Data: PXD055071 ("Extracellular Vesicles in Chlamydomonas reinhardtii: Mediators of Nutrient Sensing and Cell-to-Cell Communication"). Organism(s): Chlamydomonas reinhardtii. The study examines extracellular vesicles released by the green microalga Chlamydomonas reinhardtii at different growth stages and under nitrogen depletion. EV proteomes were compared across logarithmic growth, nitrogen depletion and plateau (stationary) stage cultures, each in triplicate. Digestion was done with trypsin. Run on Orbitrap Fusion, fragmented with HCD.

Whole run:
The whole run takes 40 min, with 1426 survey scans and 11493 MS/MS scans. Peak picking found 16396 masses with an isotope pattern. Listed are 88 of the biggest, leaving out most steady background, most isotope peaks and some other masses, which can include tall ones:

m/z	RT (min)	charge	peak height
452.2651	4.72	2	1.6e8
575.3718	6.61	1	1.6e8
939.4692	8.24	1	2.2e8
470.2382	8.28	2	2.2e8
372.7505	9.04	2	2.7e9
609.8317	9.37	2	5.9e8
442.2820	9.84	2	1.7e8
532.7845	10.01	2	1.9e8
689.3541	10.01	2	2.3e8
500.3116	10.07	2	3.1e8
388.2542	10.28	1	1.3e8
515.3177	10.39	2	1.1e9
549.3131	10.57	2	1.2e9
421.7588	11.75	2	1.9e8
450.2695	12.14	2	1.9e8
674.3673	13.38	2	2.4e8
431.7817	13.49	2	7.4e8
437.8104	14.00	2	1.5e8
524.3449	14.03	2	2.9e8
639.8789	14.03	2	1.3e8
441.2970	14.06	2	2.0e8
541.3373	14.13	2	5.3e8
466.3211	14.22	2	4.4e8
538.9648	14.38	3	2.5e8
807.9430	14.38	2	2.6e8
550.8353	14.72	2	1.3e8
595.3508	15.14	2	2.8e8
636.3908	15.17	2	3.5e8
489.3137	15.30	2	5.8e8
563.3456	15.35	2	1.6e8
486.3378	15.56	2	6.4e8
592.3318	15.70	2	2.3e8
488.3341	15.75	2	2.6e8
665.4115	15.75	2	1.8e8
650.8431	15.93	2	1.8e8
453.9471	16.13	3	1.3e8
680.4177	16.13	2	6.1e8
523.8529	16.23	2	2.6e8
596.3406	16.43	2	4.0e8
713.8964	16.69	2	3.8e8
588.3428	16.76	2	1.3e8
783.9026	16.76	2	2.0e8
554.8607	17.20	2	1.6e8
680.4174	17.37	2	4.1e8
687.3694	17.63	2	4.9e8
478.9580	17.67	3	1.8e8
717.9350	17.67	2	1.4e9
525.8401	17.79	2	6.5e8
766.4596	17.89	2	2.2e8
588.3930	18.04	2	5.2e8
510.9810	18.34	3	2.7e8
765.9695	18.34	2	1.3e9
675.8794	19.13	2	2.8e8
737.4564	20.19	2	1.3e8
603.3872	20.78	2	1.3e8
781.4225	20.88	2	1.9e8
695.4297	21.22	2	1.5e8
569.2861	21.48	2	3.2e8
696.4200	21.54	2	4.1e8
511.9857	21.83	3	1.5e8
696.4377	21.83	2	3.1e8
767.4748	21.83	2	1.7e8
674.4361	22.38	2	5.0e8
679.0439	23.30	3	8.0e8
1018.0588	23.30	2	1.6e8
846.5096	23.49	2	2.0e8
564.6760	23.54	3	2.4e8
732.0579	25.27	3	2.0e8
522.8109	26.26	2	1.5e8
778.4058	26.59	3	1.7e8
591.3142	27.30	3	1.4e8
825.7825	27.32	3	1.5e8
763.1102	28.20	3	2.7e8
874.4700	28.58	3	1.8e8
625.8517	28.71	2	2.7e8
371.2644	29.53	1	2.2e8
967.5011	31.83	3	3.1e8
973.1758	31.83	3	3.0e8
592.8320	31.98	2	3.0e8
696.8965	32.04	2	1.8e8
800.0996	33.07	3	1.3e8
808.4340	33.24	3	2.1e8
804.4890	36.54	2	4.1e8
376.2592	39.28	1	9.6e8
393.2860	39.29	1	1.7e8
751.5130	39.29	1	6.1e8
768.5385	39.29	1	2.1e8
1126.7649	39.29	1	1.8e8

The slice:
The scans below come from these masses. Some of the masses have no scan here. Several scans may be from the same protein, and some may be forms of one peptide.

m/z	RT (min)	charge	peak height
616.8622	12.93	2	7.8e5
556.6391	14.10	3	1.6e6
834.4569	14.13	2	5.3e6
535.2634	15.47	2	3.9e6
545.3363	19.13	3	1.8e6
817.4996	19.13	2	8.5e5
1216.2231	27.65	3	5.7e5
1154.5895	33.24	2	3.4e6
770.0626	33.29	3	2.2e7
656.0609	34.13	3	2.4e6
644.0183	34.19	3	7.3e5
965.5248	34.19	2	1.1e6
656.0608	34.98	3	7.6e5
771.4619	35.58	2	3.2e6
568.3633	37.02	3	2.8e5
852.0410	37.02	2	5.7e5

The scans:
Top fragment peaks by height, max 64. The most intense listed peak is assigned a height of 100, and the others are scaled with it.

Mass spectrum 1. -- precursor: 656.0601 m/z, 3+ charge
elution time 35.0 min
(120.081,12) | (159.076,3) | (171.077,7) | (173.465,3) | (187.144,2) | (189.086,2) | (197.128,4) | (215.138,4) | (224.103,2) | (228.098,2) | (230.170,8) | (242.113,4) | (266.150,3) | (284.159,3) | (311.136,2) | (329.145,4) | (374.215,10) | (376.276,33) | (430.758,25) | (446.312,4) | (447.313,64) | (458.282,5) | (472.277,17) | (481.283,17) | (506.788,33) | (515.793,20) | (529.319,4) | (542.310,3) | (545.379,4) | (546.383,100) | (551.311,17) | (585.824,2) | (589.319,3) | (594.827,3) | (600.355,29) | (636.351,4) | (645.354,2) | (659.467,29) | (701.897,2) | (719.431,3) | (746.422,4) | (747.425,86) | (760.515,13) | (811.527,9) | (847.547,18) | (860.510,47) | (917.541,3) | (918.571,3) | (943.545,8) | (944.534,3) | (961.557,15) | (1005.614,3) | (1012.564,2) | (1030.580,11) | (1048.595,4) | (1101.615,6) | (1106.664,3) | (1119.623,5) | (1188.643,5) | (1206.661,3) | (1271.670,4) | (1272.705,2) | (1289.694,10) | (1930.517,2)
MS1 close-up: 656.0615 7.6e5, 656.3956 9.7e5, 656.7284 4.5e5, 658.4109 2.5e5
Match: [TMT6plex]-LN[Deamidated]AAFLTSASTIVAK[TMT6plex] (98%)
Matched peaks: Imm-F = 120.08 | int. SA = 159.08 | int. TS-H2O = 171.08 | int. LT-CO = 187.14 | int. TS = 189.09 | int. LT-H2O = 197.13 | int. LT = 215.14 | intact tag = 230.17 | y1 = 376.28 | y2 = 447.31 | b2 = 458.28 | b3 = 529.32 | y3 = 546.38 | b4 = 600.36 | y4 = 659.47 | y12 2+ = 719.43 | b5 = 747.43 | y5 = 760.52 | y6 = 847.55 | b6 = 860.51 | b7-H2O = 943.55 | b7-NH3 = 944.53 | b7 = 961.56 | y8 = 1005.61 | b8-H2O = 1030.58 | b8 = 1048.60 | b9-H2O = 1101.62 | y9 = 1106.66 | b9 = 1119.62 | b10-H2O = 1188.64 | b10 = 1206.66 | b11-H2O = 1289.69

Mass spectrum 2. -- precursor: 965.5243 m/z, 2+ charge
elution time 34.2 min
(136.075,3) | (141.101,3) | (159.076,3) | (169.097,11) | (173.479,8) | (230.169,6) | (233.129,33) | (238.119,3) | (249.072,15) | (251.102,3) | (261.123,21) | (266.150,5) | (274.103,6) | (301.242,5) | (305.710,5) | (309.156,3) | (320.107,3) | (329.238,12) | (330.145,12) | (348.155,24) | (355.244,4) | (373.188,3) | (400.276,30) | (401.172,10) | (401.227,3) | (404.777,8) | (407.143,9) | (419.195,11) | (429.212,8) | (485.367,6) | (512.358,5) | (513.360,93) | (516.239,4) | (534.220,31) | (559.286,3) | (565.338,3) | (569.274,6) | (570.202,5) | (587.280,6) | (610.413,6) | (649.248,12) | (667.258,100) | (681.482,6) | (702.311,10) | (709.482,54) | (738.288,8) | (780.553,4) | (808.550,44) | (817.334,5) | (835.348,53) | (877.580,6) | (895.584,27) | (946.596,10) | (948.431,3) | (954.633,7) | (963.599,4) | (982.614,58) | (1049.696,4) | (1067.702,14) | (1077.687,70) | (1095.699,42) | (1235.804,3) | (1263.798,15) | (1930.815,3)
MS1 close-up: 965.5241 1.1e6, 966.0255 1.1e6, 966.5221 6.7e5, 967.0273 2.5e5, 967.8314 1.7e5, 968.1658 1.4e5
Match: [TMT6plex]-VALPVVSSIPAPYSADD (99%)
Matched peaks: Imm-Y = 136.08 | int. PA-CO = 141.10 | int. SA = 159.08 | int. PA = 169.10 | intact tag = 230.17 | int. PY-CO = 233.13 | y2 = 249.07 | int. YS = 251.10 | int. PY = 261.12 | int. PAP = 266.15 | int. SAD = 274.10 | a1 = 301.24 | y3 = 320.11 | b1 = 329.24 | int. PYS-H2O = 330.15 | int. PYS = 348.16 | b2 = 400.28 | y4 = 407.14 | int. APYS = 419.20 | int. PAPY = 429.21 | a3 = 485.37 | b3 = 513.36 | int. PYSAD = 534.22 | y5 = 570.20 | int. PAPYSA = 587.28 | b4 = 610.41 | y6-H2O = 649.25 | y6 = 667.26 | a5 = 681.48 | b5 = 709.48 | y7 = 738.29 | a6 = 780.55 | b6 = 808.55 | y8-H2O = 817.33 | y8 = 835.35 | b7-H2O = 877.58 | b7 = 895.58 | y9 = 948.43 | b8 = 982.61 | a9 = 1067.70 | b9-H2O = 1077.69 | b9 = 1095.70 | b11 = 1263.80

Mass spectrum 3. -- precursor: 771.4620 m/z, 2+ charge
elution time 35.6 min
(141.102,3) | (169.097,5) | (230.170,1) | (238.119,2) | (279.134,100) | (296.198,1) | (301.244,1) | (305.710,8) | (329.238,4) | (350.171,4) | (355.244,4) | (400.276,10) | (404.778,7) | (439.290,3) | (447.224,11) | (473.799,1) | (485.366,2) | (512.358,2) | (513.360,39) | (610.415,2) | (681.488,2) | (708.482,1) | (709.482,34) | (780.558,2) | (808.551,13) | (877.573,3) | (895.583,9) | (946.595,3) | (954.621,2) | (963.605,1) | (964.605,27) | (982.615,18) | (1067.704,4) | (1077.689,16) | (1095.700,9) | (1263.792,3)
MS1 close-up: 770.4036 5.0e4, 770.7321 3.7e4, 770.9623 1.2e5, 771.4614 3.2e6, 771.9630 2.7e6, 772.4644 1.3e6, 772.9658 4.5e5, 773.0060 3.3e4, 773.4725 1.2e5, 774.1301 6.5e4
Against scan 2, the neutral mass is about 388.12 Da lighter. The peaks in common include that scan's b3, b4, b5, b6, b7, b8, b9 and b11. Shifted by that mass: that scan's y6 to 279.13 (y2 here), y7 to 350.17 (y3 here), y8 to 447.22 (y4 here).
Match: [TMT6plex]-VALPVVSSIPAPY (99%)
Matched peaks: int. PA-CO = 141.10 | int. PA = 169.10 | intact tag = 230.17 | y2 = 279.13 | int. PVV = 296.20 | a1 = 301.24 | b1 = 329.24 | y3 = 350.17 | b2 = 400.28 | y4 = 447.22 | a3 = 485.37 | b3 = 513.36 | b4 = 610.42 | a5 = 681.49 | b5 = 709.48 | a6 = 780.56 | b6 = 808.55 | b7-H2O = 877.57 | b7 = 895.58 | a8 = 954.62 | b8-H2O = 964.61 | b8 = 982.62 | a9 = 1067.70 | b9-H2O = 1077.69 | b9 = 1095.70 | b11 = 1263.79

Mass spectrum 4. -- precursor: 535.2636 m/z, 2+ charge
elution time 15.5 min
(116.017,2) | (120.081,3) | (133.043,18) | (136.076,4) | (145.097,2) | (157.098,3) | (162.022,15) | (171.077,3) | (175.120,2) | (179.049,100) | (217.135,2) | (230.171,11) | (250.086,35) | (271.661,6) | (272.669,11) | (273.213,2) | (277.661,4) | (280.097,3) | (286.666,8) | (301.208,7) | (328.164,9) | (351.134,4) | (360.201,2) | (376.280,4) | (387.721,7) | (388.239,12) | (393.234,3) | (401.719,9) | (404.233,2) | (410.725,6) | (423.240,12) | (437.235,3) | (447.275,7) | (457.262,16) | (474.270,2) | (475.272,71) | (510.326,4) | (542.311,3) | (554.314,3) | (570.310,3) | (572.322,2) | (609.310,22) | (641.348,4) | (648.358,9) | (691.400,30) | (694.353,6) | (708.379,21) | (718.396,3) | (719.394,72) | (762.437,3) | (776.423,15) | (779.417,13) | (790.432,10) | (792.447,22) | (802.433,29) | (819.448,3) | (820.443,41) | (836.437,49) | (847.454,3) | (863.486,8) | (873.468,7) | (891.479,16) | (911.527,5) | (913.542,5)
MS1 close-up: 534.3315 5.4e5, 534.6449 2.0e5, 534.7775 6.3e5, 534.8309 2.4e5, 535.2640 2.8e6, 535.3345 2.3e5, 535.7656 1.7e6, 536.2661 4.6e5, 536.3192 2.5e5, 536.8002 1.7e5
Match: [TMT6plex]-ASSPFTAC[Carbamidomethyl] (99%)
Matched peaks: Imm-F = 120.08 | Imm-C(cam) = 133.04 | y1 = 179.05 | intact tag = 230.17 | y2 = 250.09 | a1 = 273.21 | b1 = 301.21 | y3 = 351.13 | b2 = 388.24 | a3 = 447.28 | b3-H2O = 457.26 | b3 = 475.27 | b4-H2O = 554.31 | b4 = 572.32 | a5 = 691.40 | b5 = 719.39 | a6 = 792.45 | b6-H2O = 802.43 | b6 = 820.44 | a7 = 863.49 | b7-H2O = 873.47 | b7 = 891.48

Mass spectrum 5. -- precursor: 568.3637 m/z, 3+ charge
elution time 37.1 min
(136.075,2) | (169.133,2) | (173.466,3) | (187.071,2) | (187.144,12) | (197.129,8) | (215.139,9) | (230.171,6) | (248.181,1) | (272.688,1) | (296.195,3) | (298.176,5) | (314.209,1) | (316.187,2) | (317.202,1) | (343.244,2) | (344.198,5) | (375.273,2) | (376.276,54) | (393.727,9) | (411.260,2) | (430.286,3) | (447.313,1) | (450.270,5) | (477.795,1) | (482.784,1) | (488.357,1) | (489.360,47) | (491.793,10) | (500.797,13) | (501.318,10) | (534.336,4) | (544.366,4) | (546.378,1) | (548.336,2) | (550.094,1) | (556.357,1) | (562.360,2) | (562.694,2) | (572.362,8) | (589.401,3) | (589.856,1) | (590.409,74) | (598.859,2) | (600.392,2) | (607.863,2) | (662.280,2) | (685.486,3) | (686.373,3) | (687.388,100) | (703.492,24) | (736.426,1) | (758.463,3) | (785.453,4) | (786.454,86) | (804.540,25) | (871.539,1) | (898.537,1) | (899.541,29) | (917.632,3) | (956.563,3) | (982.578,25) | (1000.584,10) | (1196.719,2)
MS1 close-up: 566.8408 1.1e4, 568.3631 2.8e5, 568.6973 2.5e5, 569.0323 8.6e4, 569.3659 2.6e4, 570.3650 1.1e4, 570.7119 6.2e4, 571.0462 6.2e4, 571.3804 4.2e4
Match: [TMT6plex]-SLAADVLTLTLK[TMT6plex] (99%)
Matched peaks: int. AD = 187.07 | int. LT-CO = 187.14 | int. LT-H2O = 197.13 | int. LT = 215.14 | intact tag = 230.17 | int. VLT-H2O = 296.20 | int. TLT-H2O = 298.18 | int. VLT = 314.21 | int. TLT = 316.19 | b1 = 317.20 | y4-H2O 2+ = 343.24 | y1 = 376.28 | b2 = 430.29 | y2 = 489.36 | a4 = 544.37 | precursor-H2O 3+ = 562.36 | precursor-H2O 3+ 13C = 562.69 | b4 = 572.36 | y3 = 590.41 | y4-H2O = 685.49 | b5 = 687.39 | y4 = 703.49 | a6 = 758.46 | b6 = 786.45 | y5 = 804.54 | b7 = 899.54 | y6 = 917.63 | b8-H2O = 982.58 | b8 = 1000.58 | b10-H2O = 1196.72

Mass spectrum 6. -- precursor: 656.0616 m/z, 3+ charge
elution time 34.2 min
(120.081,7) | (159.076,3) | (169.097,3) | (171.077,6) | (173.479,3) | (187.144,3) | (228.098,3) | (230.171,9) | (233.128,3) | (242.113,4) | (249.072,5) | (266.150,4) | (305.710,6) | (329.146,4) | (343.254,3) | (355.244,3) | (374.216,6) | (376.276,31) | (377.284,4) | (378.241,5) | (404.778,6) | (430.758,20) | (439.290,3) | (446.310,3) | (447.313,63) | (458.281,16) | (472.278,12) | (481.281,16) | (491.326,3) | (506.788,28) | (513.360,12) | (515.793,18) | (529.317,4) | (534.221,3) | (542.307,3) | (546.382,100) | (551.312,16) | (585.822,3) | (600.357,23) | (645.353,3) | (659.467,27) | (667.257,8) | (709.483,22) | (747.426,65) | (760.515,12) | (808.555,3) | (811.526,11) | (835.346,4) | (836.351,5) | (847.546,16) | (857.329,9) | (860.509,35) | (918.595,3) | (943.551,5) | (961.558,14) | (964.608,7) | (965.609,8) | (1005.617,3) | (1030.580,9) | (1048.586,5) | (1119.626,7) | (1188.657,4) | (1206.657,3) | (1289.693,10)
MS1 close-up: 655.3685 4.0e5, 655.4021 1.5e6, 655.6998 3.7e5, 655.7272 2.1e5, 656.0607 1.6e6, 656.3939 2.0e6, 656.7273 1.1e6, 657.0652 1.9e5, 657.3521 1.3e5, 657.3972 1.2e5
Same precursor as scan 1. The peaks in common include scan 1's b10, y1, y2, y3, y4, y5, y6 and y8.
Match: [TMT6plex]-LN[Deamidated]AAFLTSASTIVAK[TMT6plex] (99%)
Matched peaks: Imm-F = 120.08 | int. SA = 159.08 | intact tag = 230.17 | b1 = 343.25 | y1 = 376.28 | y2 = 447.31 | b2 = 458.28 | b3 = 529.32 | y3 = 546.38 | b4 = 600.36 | y4 = 659.47 | b5 = 747.43 | y5 = 760.52 | y6 = 847.55 | b6 = 860.51 | b7-H2O = 943.55 | b7 = 961.56 | y8 = 1005.62 | b8-H2O = 1030.58 | b8 = 1048.59 | b9 = 1119.63 | b10-H2O = 1188.66 | b10 = 1206.66 | b11-H2O = 1289.69

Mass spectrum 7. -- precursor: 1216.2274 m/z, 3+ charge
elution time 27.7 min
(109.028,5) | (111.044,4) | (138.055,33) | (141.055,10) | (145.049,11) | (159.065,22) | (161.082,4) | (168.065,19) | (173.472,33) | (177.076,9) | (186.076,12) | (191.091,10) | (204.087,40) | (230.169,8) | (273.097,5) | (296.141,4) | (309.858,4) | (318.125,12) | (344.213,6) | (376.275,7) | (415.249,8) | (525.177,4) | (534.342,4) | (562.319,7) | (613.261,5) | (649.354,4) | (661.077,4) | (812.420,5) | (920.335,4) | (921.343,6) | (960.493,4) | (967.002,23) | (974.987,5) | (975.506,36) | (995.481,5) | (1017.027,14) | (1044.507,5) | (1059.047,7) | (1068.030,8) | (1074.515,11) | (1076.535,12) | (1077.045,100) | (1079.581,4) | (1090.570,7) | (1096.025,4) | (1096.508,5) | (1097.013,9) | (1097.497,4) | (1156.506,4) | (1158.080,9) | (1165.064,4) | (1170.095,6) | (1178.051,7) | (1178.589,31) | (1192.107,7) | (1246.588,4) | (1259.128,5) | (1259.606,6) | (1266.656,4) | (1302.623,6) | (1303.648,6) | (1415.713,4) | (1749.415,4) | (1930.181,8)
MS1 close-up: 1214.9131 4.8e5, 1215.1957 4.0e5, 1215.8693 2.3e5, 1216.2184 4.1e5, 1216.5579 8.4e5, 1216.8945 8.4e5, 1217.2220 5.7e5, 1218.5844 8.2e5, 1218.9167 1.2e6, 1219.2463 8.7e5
Match: [TMT6plex]-NAFSYFDLNNGTK[TMT6plex], glycosylated (about 1696 Da of glycan, composition uncertain), taking the precursor as the M+2 isotope peak (90%)
Matched peaks: HexNAc fragment = 138.06 | HexNAc-2H2O = 168.07 | HexNAc-H2O = 186.08 | HexNAc = 204.09 | intact tag = 230.17 | b1 = 344.21 | y1 = 376.28 | b2 = 415.25 | y3 = 534.34 | b3 = 562.32 | b4 = 649.35 | b5 = 812.42 | b7 = 1074.52 | Y1 2+ = 1076.54 | Y3 2+ = 1259.13

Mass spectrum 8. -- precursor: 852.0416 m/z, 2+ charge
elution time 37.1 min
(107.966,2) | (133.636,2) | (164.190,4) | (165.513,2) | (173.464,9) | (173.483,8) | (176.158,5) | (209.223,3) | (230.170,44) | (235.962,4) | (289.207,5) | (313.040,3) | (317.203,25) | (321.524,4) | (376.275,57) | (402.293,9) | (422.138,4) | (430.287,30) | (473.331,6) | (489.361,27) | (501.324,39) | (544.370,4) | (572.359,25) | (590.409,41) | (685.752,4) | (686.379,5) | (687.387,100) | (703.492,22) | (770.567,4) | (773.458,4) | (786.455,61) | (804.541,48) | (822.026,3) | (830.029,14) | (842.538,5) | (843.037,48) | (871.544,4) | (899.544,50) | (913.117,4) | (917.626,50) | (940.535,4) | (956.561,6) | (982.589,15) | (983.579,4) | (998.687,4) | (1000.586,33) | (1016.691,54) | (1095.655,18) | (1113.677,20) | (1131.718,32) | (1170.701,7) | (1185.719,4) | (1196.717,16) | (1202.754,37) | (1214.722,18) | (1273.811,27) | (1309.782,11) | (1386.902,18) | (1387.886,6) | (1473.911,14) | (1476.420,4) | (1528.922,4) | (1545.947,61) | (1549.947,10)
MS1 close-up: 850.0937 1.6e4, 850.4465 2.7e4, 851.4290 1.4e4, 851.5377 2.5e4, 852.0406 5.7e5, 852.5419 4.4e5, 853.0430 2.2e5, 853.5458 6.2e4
Same neutral mass as scan 5, in a different charge state and at about the same time. The peaks in common include that scan's b7, b8, y1, y2, y3, y4, y5 and y6.
Match: [TMT6plex]-SLAADVLTLTLK[TMT6plex] (99%)
Matched peaks: intact tag = 230.17 | a1 = 289.21 | b1 = 317.20 | y1 = 376.28 | a2 = 402.29 | b2 = 430.29 | a3 = 473.33 | y2 = 489.36 | b3 = 501.32 | a4 = 544.37 | b4 = 572.36 | y3 = 590.41 | b5 = 687.39 | y4 = 703.49 | b6 = 786.46 | y5 = 804.54 | precursor-H2O 2+ = 843.04 | a7 = 871.54 | b7 = 899.54 | y6 = 917.63 | b8-H2O = 982.59 | y7-H2O = 998.69 | b8 = 1000.59 | y7 = 1016.69 | b9-H2O = 1095.66 | b9 = 1113.68 | y8 = 1131.72 | y9-NH3 = 1185.72 | b10-H2O = 1196.72 | y9 = 1202.75 | b10 = 1214.72 | y10 = 1273.81 | b11-H2O = 1309.78

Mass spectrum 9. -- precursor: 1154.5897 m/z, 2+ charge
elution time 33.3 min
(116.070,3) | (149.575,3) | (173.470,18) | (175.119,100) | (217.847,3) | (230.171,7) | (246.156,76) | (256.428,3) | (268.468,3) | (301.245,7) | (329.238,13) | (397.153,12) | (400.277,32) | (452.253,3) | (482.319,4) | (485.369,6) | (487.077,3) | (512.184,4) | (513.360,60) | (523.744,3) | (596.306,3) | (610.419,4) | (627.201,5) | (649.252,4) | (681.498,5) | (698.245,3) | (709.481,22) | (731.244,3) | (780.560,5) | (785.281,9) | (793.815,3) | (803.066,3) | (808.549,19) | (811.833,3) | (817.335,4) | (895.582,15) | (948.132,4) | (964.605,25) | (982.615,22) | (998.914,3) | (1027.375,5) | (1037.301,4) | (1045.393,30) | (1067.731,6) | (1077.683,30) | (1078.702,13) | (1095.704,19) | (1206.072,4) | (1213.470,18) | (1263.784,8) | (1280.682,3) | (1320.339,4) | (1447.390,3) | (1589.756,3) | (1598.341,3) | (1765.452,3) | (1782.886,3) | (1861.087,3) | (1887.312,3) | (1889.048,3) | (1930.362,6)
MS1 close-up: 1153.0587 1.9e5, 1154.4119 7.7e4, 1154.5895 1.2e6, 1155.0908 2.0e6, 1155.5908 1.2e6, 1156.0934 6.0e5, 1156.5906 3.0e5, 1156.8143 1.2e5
Relative to scan 2, the neutral mass is about 378.13 Da heavier. Recurring here: that scan's b3, b4, b5, b6, b7, b8, b9 and b11. Moved by the same mass: scan 2's y2 to 627.20 (y5 here), y3 to 698.25 (y6 here), y4 to 785.28 (y7 here), y6 to 1045.39 (y9 here), y8 to 1213.47 (y11 here).
Match: [TMT6plex]-VALPVVSSIPAPYSADDC[Trioxidation]AR (90%)
Matched peaks: y1 = 175.12 | intact tag = 230.17 | y2 = 246.16 | a1 = 301.25 | b1 = 329.24 | y3 = 397.15 | b2 = 400.28 | a3 = 485.37 | y4 = 512.18 | b3 = 513.36 | b4 = 610.42 | y5 = 627.20 | y6 = 698.25 | b5 = 709.48 | a6 = 780.56 | y7 = 785.28 | b6 = 808.55 | b7 = 895.58 | b8-H2O = 964.61 | b8 = 982.62 | y9-H2O = 1027.38 | y9 = 1045.39 | b9-H2O = 1077.68 | b9 = 1095.70 | y11 = 1213.47 | b11 = 1263.78

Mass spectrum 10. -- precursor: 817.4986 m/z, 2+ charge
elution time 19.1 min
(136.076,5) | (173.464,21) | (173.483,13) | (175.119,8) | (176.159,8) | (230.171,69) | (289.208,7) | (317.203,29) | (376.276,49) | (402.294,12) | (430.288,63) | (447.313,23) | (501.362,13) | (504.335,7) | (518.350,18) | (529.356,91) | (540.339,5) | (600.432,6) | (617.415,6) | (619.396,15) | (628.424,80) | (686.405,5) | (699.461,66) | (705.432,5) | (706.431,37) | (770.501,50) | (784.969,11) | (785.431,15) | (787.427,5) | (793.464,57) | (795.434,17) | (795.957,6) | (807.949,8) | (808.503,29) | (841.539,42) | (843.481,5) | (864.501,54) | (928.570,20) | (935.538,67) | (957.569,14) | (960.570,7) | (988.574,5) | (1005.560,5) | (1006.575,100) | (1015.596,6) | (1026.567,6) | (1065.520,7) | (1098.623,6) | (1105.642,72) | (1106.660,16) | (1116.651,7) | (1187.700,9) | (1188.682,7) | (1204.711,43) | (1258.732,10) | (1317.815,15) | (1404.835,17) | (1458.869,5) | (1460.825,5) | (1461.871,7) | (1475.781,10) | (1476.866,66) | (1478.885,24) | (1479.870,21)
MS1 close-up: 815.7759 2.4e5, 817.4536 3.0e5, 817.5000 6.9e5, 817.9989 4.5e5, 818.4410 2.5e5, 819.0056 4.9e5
Match: [TMT6plex]-SIVVAAASSTAAK[TMT6plex] (99%)
Matched peaks: intact tag = 230.17 | a1 = 289.21 | b1 = 317.20 | y1 = 376.28 | a2 = 402.29 | b2 = 430.29 | y2 = 447.31 | a3 = 501.36 | y3 = 518.35 | b3 = 529.36 | a4 = 600.43 | y4 = 619.40 | b4 = 628.42 | b5 = 699.46 | y5 = 706.43 | b6 = 770.50 | y6 = 793.46 | precursor-H2O 2+ = 808.50 | b7 = 841.54 | y7 = 864.50 | b8 = 928.57 | y8 = 935.54 | y9-H2O = 988.57 | y9 = 1006.58 | b9 = 1015.60 | y10 = 1105.64 | b10 = 1116.65 | y11 = 1204.71 | b12 = 1258.73

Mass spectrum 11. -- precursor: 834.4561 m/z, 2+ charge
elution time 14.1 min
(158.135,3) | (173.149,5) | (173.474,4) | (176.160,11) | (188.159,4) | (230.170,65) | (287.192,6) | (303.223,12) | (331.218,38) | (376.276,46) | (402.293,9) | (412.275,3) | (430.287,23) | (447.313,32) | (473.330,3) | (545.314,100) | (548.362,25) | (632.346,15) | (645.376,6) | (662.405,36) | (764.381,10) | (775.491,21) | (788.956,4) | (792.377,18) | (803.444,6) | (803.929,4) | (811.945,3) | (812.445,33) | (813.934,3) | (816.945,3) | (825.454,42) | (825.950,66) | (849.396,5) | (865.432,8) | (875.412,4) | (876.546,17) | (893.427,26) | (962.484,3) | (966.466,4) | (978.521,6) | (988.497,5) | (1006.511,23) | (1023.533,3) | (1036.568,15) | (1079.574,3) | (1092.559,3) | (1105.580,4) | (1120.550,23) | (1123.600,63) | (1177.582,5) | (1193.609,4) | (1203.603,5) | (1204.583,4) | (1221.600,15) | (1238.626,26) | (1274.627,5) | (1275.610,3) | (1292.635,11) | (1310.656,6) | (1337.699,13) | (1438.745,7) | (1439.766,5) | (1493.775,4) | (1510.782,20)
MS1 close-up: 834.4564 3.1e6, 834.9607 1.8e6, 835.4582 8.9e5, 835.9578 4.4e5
Match: [TMT6plex]-TVDSC[Carbamidomethyl]TLNTAK[TMT6plex] (99%)
Matched peaks: intact tag = 230.17 | a1 = 303.22 | b1 = 331.22 | y1 = 376.28 | a2 = 402.29 | b2-H2O = 412.28 | b2 = 430.29 | y2 = 447.31 | b3 = 545.31 | y3 = 548.36 | b4 = 632.35 | y4-NH3 = 645.38 | y4 = 662.41 | a5 = 764.38 | y5 = 775.49 | b5 = 792.38 | precursor-H2O 2+ = 825.45 | precursor-NH3 2+ = 825.95 | a6 = 865.43 | b6-H2O = 875.41 | b6 = 893.43 | a7 = 978.52 | b7-H2O = 988.50 | b7 = 1006.51 | y7 = 1036.57 | a8 = 1092.56 | y8-H2O = 1105.58 | b8 = 1120.55 | y8 = 1123.60 | a9 = 1193.61 | b9-NH3 = 1204.58 | b9 = 1221.60 | y9 = 1238.63 | b10-H2O = 1274.63 | b10-NH3 = 1275.61 | b10 = 1292.64 | y10 = 1337.70

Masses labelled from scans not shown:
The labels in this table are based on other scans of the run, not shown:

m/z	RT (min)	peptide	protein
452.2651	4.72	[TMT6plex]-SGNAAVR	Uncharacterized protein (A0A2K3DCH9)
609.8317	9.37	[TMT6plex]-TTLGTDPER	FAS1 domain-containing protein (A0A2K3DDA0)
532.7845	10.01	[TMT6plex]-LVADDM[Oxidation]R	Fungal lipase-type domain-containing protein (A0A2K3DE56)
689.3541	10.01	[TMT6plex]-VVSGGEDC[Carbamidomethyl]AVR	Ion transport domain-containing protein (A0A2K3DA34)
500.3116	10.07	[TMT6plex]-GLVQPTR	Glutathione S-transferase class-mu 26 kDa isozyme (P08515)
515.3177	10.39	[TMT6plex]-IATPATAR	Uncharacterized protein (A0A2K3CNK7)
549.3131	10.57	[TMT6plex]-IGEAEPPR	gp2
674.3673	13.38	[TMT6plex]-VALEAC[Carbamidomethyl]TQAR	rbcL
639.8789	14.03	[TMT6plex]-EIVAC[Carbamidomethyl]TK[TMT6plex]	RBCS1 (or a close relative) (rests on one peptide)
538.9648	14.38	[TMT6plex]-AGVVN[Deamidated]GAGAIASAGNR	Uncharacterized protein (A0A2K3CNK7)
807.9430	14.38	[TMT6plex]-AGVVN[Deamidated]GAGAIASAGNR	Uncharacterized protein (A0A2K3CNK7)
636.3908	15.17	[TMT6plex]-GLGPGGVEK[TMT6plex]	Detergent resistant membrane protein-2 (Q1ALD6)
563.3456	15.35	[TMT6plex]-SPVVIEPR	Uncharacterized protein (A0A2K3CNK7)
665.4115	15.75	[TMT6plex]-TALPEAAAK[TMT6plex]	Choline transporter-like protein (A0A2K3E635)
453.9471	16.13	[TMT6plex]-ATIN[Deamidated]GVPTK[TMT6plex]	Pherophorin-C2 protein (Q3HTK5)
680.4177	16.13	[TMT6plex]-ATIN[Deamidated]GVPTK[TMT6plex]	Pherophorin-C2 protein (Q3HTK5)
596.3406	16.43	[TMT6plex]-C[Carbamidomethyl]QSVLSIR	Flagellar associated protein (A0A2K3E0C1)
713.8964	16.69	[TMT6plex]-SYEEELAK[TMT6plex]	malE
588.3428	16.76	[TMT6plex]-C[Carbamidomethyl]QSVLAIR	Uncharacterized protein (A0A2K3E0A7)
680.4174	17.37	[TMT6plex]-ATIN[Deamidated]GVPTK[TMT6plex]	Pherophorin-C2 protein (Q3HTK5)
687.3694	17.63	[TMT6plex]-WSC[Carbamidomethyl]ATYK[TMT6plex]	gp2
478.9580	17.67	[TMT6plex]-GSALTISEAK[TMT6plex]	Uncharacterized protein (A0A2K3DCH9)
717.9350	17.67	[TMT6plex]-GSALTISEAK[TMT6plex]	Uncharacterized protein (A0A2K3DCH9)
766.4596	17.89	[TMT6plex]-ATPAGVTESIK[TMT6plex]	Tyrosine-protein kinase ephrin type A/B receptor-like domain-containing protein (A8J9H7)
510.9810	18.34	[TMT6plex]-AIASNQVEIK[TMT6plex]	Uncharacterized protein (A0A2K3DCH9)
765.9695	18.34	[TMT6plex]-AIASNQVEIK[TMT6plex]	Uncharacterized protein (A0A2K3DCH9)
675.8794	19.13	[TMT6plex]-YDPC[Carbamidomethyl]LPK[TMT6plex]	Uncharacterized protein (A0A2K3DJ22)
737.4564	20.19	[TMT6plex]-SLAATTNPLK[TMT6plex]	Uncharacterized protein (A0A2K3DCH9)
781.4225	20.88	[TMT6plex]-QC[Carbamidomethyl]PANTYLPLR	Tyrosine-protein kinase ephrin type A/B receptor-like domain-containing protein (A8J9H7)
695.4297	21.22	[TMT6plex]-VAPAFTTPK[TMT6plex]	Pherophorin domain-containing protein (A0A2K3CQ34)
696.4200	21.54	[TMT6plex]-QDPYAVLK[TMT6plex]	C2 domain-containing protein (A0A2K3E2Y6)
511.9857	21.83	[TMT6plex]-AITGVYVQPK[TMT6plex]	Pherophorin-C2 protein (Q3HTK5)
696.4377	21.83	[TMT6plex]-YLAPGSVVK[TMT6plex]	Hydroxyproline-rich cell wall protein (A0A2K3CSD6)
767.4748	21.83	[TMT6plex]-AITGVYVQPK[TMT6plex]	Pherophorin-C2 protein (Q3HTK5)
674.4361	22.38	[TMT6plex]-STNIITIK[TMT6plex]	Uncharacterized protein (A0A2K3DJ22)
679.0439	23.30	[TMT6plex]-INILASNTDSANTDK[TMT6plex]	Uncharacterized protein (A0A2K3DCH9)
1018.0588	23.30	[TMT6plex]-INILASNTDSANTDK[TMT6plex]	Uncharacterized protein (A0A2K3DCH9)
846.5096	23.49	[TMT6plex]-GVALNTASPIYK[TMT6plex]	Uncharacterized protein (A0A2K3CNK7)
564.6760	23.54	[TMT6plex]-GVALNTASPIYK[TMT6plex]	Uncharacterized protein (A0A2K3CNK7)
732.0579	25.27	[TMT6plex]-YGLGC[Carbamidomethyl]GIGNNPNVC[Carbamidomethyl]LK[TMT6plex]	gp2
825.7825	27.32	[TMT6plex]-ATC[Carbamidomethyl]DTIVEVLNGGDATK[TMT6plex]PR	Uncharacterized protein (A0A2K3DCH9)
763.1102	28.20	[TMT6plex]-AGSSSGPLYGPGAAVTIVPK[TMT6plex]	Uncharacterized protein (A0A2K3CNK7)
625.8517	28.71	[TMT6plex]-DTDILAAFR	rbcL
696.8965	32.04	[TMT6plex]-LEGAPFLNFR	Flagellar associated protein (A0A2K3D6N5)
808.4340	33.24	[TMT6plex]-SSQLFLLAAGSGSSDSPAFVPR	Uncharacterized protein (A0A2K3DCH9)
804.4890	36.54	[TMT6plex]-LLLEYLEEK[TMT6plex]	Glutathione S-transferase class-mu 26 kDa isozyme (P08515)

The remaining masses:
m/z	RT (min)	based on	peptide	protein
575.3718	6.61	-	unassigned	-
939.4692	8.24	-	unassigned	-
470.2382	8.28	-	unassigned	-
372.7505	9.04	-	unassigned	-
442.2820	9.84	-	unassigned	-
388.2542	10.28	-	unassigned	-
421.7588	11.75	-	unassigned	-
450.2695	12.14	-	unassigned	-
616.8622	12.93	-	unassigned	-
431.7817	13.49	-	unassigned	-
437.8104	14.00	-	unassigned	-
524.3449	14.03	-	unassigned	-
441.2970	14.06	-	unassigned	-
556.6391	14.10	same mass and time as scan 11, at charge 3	[TMT6plex]-TVDSC[Carbamidomethyl]TLNTAK[TMT6plex]	Uncharacterized protein (A0A2K3CNK7)
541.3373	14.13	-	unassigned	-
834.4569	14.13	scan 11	[TMT6plex]-TVDSC[Carbamidomethyl]TLNTAK[TMT6plex]	Uncharacterized protein (A0A2K3CNK7)
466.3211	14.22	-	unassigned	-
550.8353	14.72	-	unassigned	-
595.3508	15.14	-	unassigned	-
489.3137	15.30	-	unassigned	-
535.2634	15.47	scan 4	[TMT6plex]-ASSPFTAC[Carbamidomethyl]	Uncharacterized protein (A0A2K3CNK7)
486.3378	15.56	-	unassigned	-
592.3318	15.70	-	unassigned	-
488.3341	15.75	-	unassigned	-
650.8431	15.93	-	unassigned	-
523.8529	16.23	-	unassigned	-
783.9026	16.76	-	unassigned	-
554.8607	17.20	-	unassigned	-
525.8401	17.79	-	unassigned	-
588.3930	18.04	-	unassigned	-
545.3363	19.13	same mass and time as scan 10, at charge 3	[TMT6plex]-SIVVAAASSTAAK[TMT6plex]	Uncharacterized protein (A0A2K3CNK7)
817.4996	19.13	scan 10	[TMT6plex]-SIVVAAASSTAAK[TMT6plex]	Uncharacterized protein (A0A2K3CNK7)
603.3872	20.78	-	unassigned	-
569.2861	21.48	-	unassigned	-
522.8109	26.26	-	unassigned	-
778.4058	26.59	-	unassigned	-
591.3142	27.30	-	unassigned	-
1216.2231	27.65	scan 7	[TMT6plex]-NAFSYFDLNNGTK[TMT6plex] carrying about 1696 Da of N-glycan of unsettled composition, taking the precursor as the M+2 isotope peak	Uncharacterized protein (A0A2K3CNK7)
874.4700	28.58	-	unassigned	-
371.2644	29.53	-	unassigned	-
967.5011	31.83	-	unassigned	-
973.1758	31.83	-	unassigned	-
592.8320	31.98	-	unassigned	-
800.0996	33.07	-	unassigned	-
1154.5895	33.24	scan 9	[TMT6plex]-VALPVVSSIPAPYSADDC[Trioxidation]AR	Uncharacterized protein (A0A2K3CNK7)
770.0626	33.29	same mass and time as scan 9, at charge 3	[TMT6plex]-VALPVVSSIPAPYSADDC[Trioxidation]AR	Uncharacterized protein (A0A2K3CNK7)
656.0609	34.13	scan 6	[TMT6plex]-LN[Deamidated]AAFLTSASTIVAK[TMT6plex]	Uncharacterized protein (A0A2K3CNK7)
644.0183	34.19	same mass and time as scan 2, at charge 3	[TMT6plex]-VALPVVSSIPAPYSADD	Uncharacterized protein (A0A2K3CNK7)
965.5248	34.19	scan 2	[TMT6plex]-VALPVVSSIPAPYSADD	Uncharacterized protein (A0A2K3CNK7)
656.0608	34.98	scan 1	[TMT6plex]-LN[Deamidated]AAFLTSASTIVAK[TMT6plex]	Uncharacterized protein (A0A2K3CNK7)
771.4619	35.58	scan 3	[TMT6plex]-VALPVVSSIPAPY	Uncharacterized protein (A0A2K3CNK7)
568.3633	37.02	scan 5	[TMT6plex]-SLAADVLTLTLK[TMT6plex]	Uncharacterized protein (A0A2K3CNK7)
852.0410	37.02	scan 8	[TMT6plex]-SLAADVLTLTLK[TMT6plex]	Uncharacterized protein (A0A2K3CNK7)
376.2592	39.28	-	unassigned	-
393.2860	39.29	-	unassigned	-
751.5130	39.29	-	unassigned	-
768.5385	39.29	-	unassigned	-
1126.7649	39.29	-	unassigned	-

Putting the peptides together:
- Scans 1, 2, 3, 4, 5, 6, 7, 8, 9, 10 and 11: 9 peptides of Uncharacterized protein (CHLRE_18g750047v5, A0A2K3CNK7). These scans cover residues 59-71, 188-199, 462-494, 875-889, 917-924 and 1021-1031 of its 4534 residues.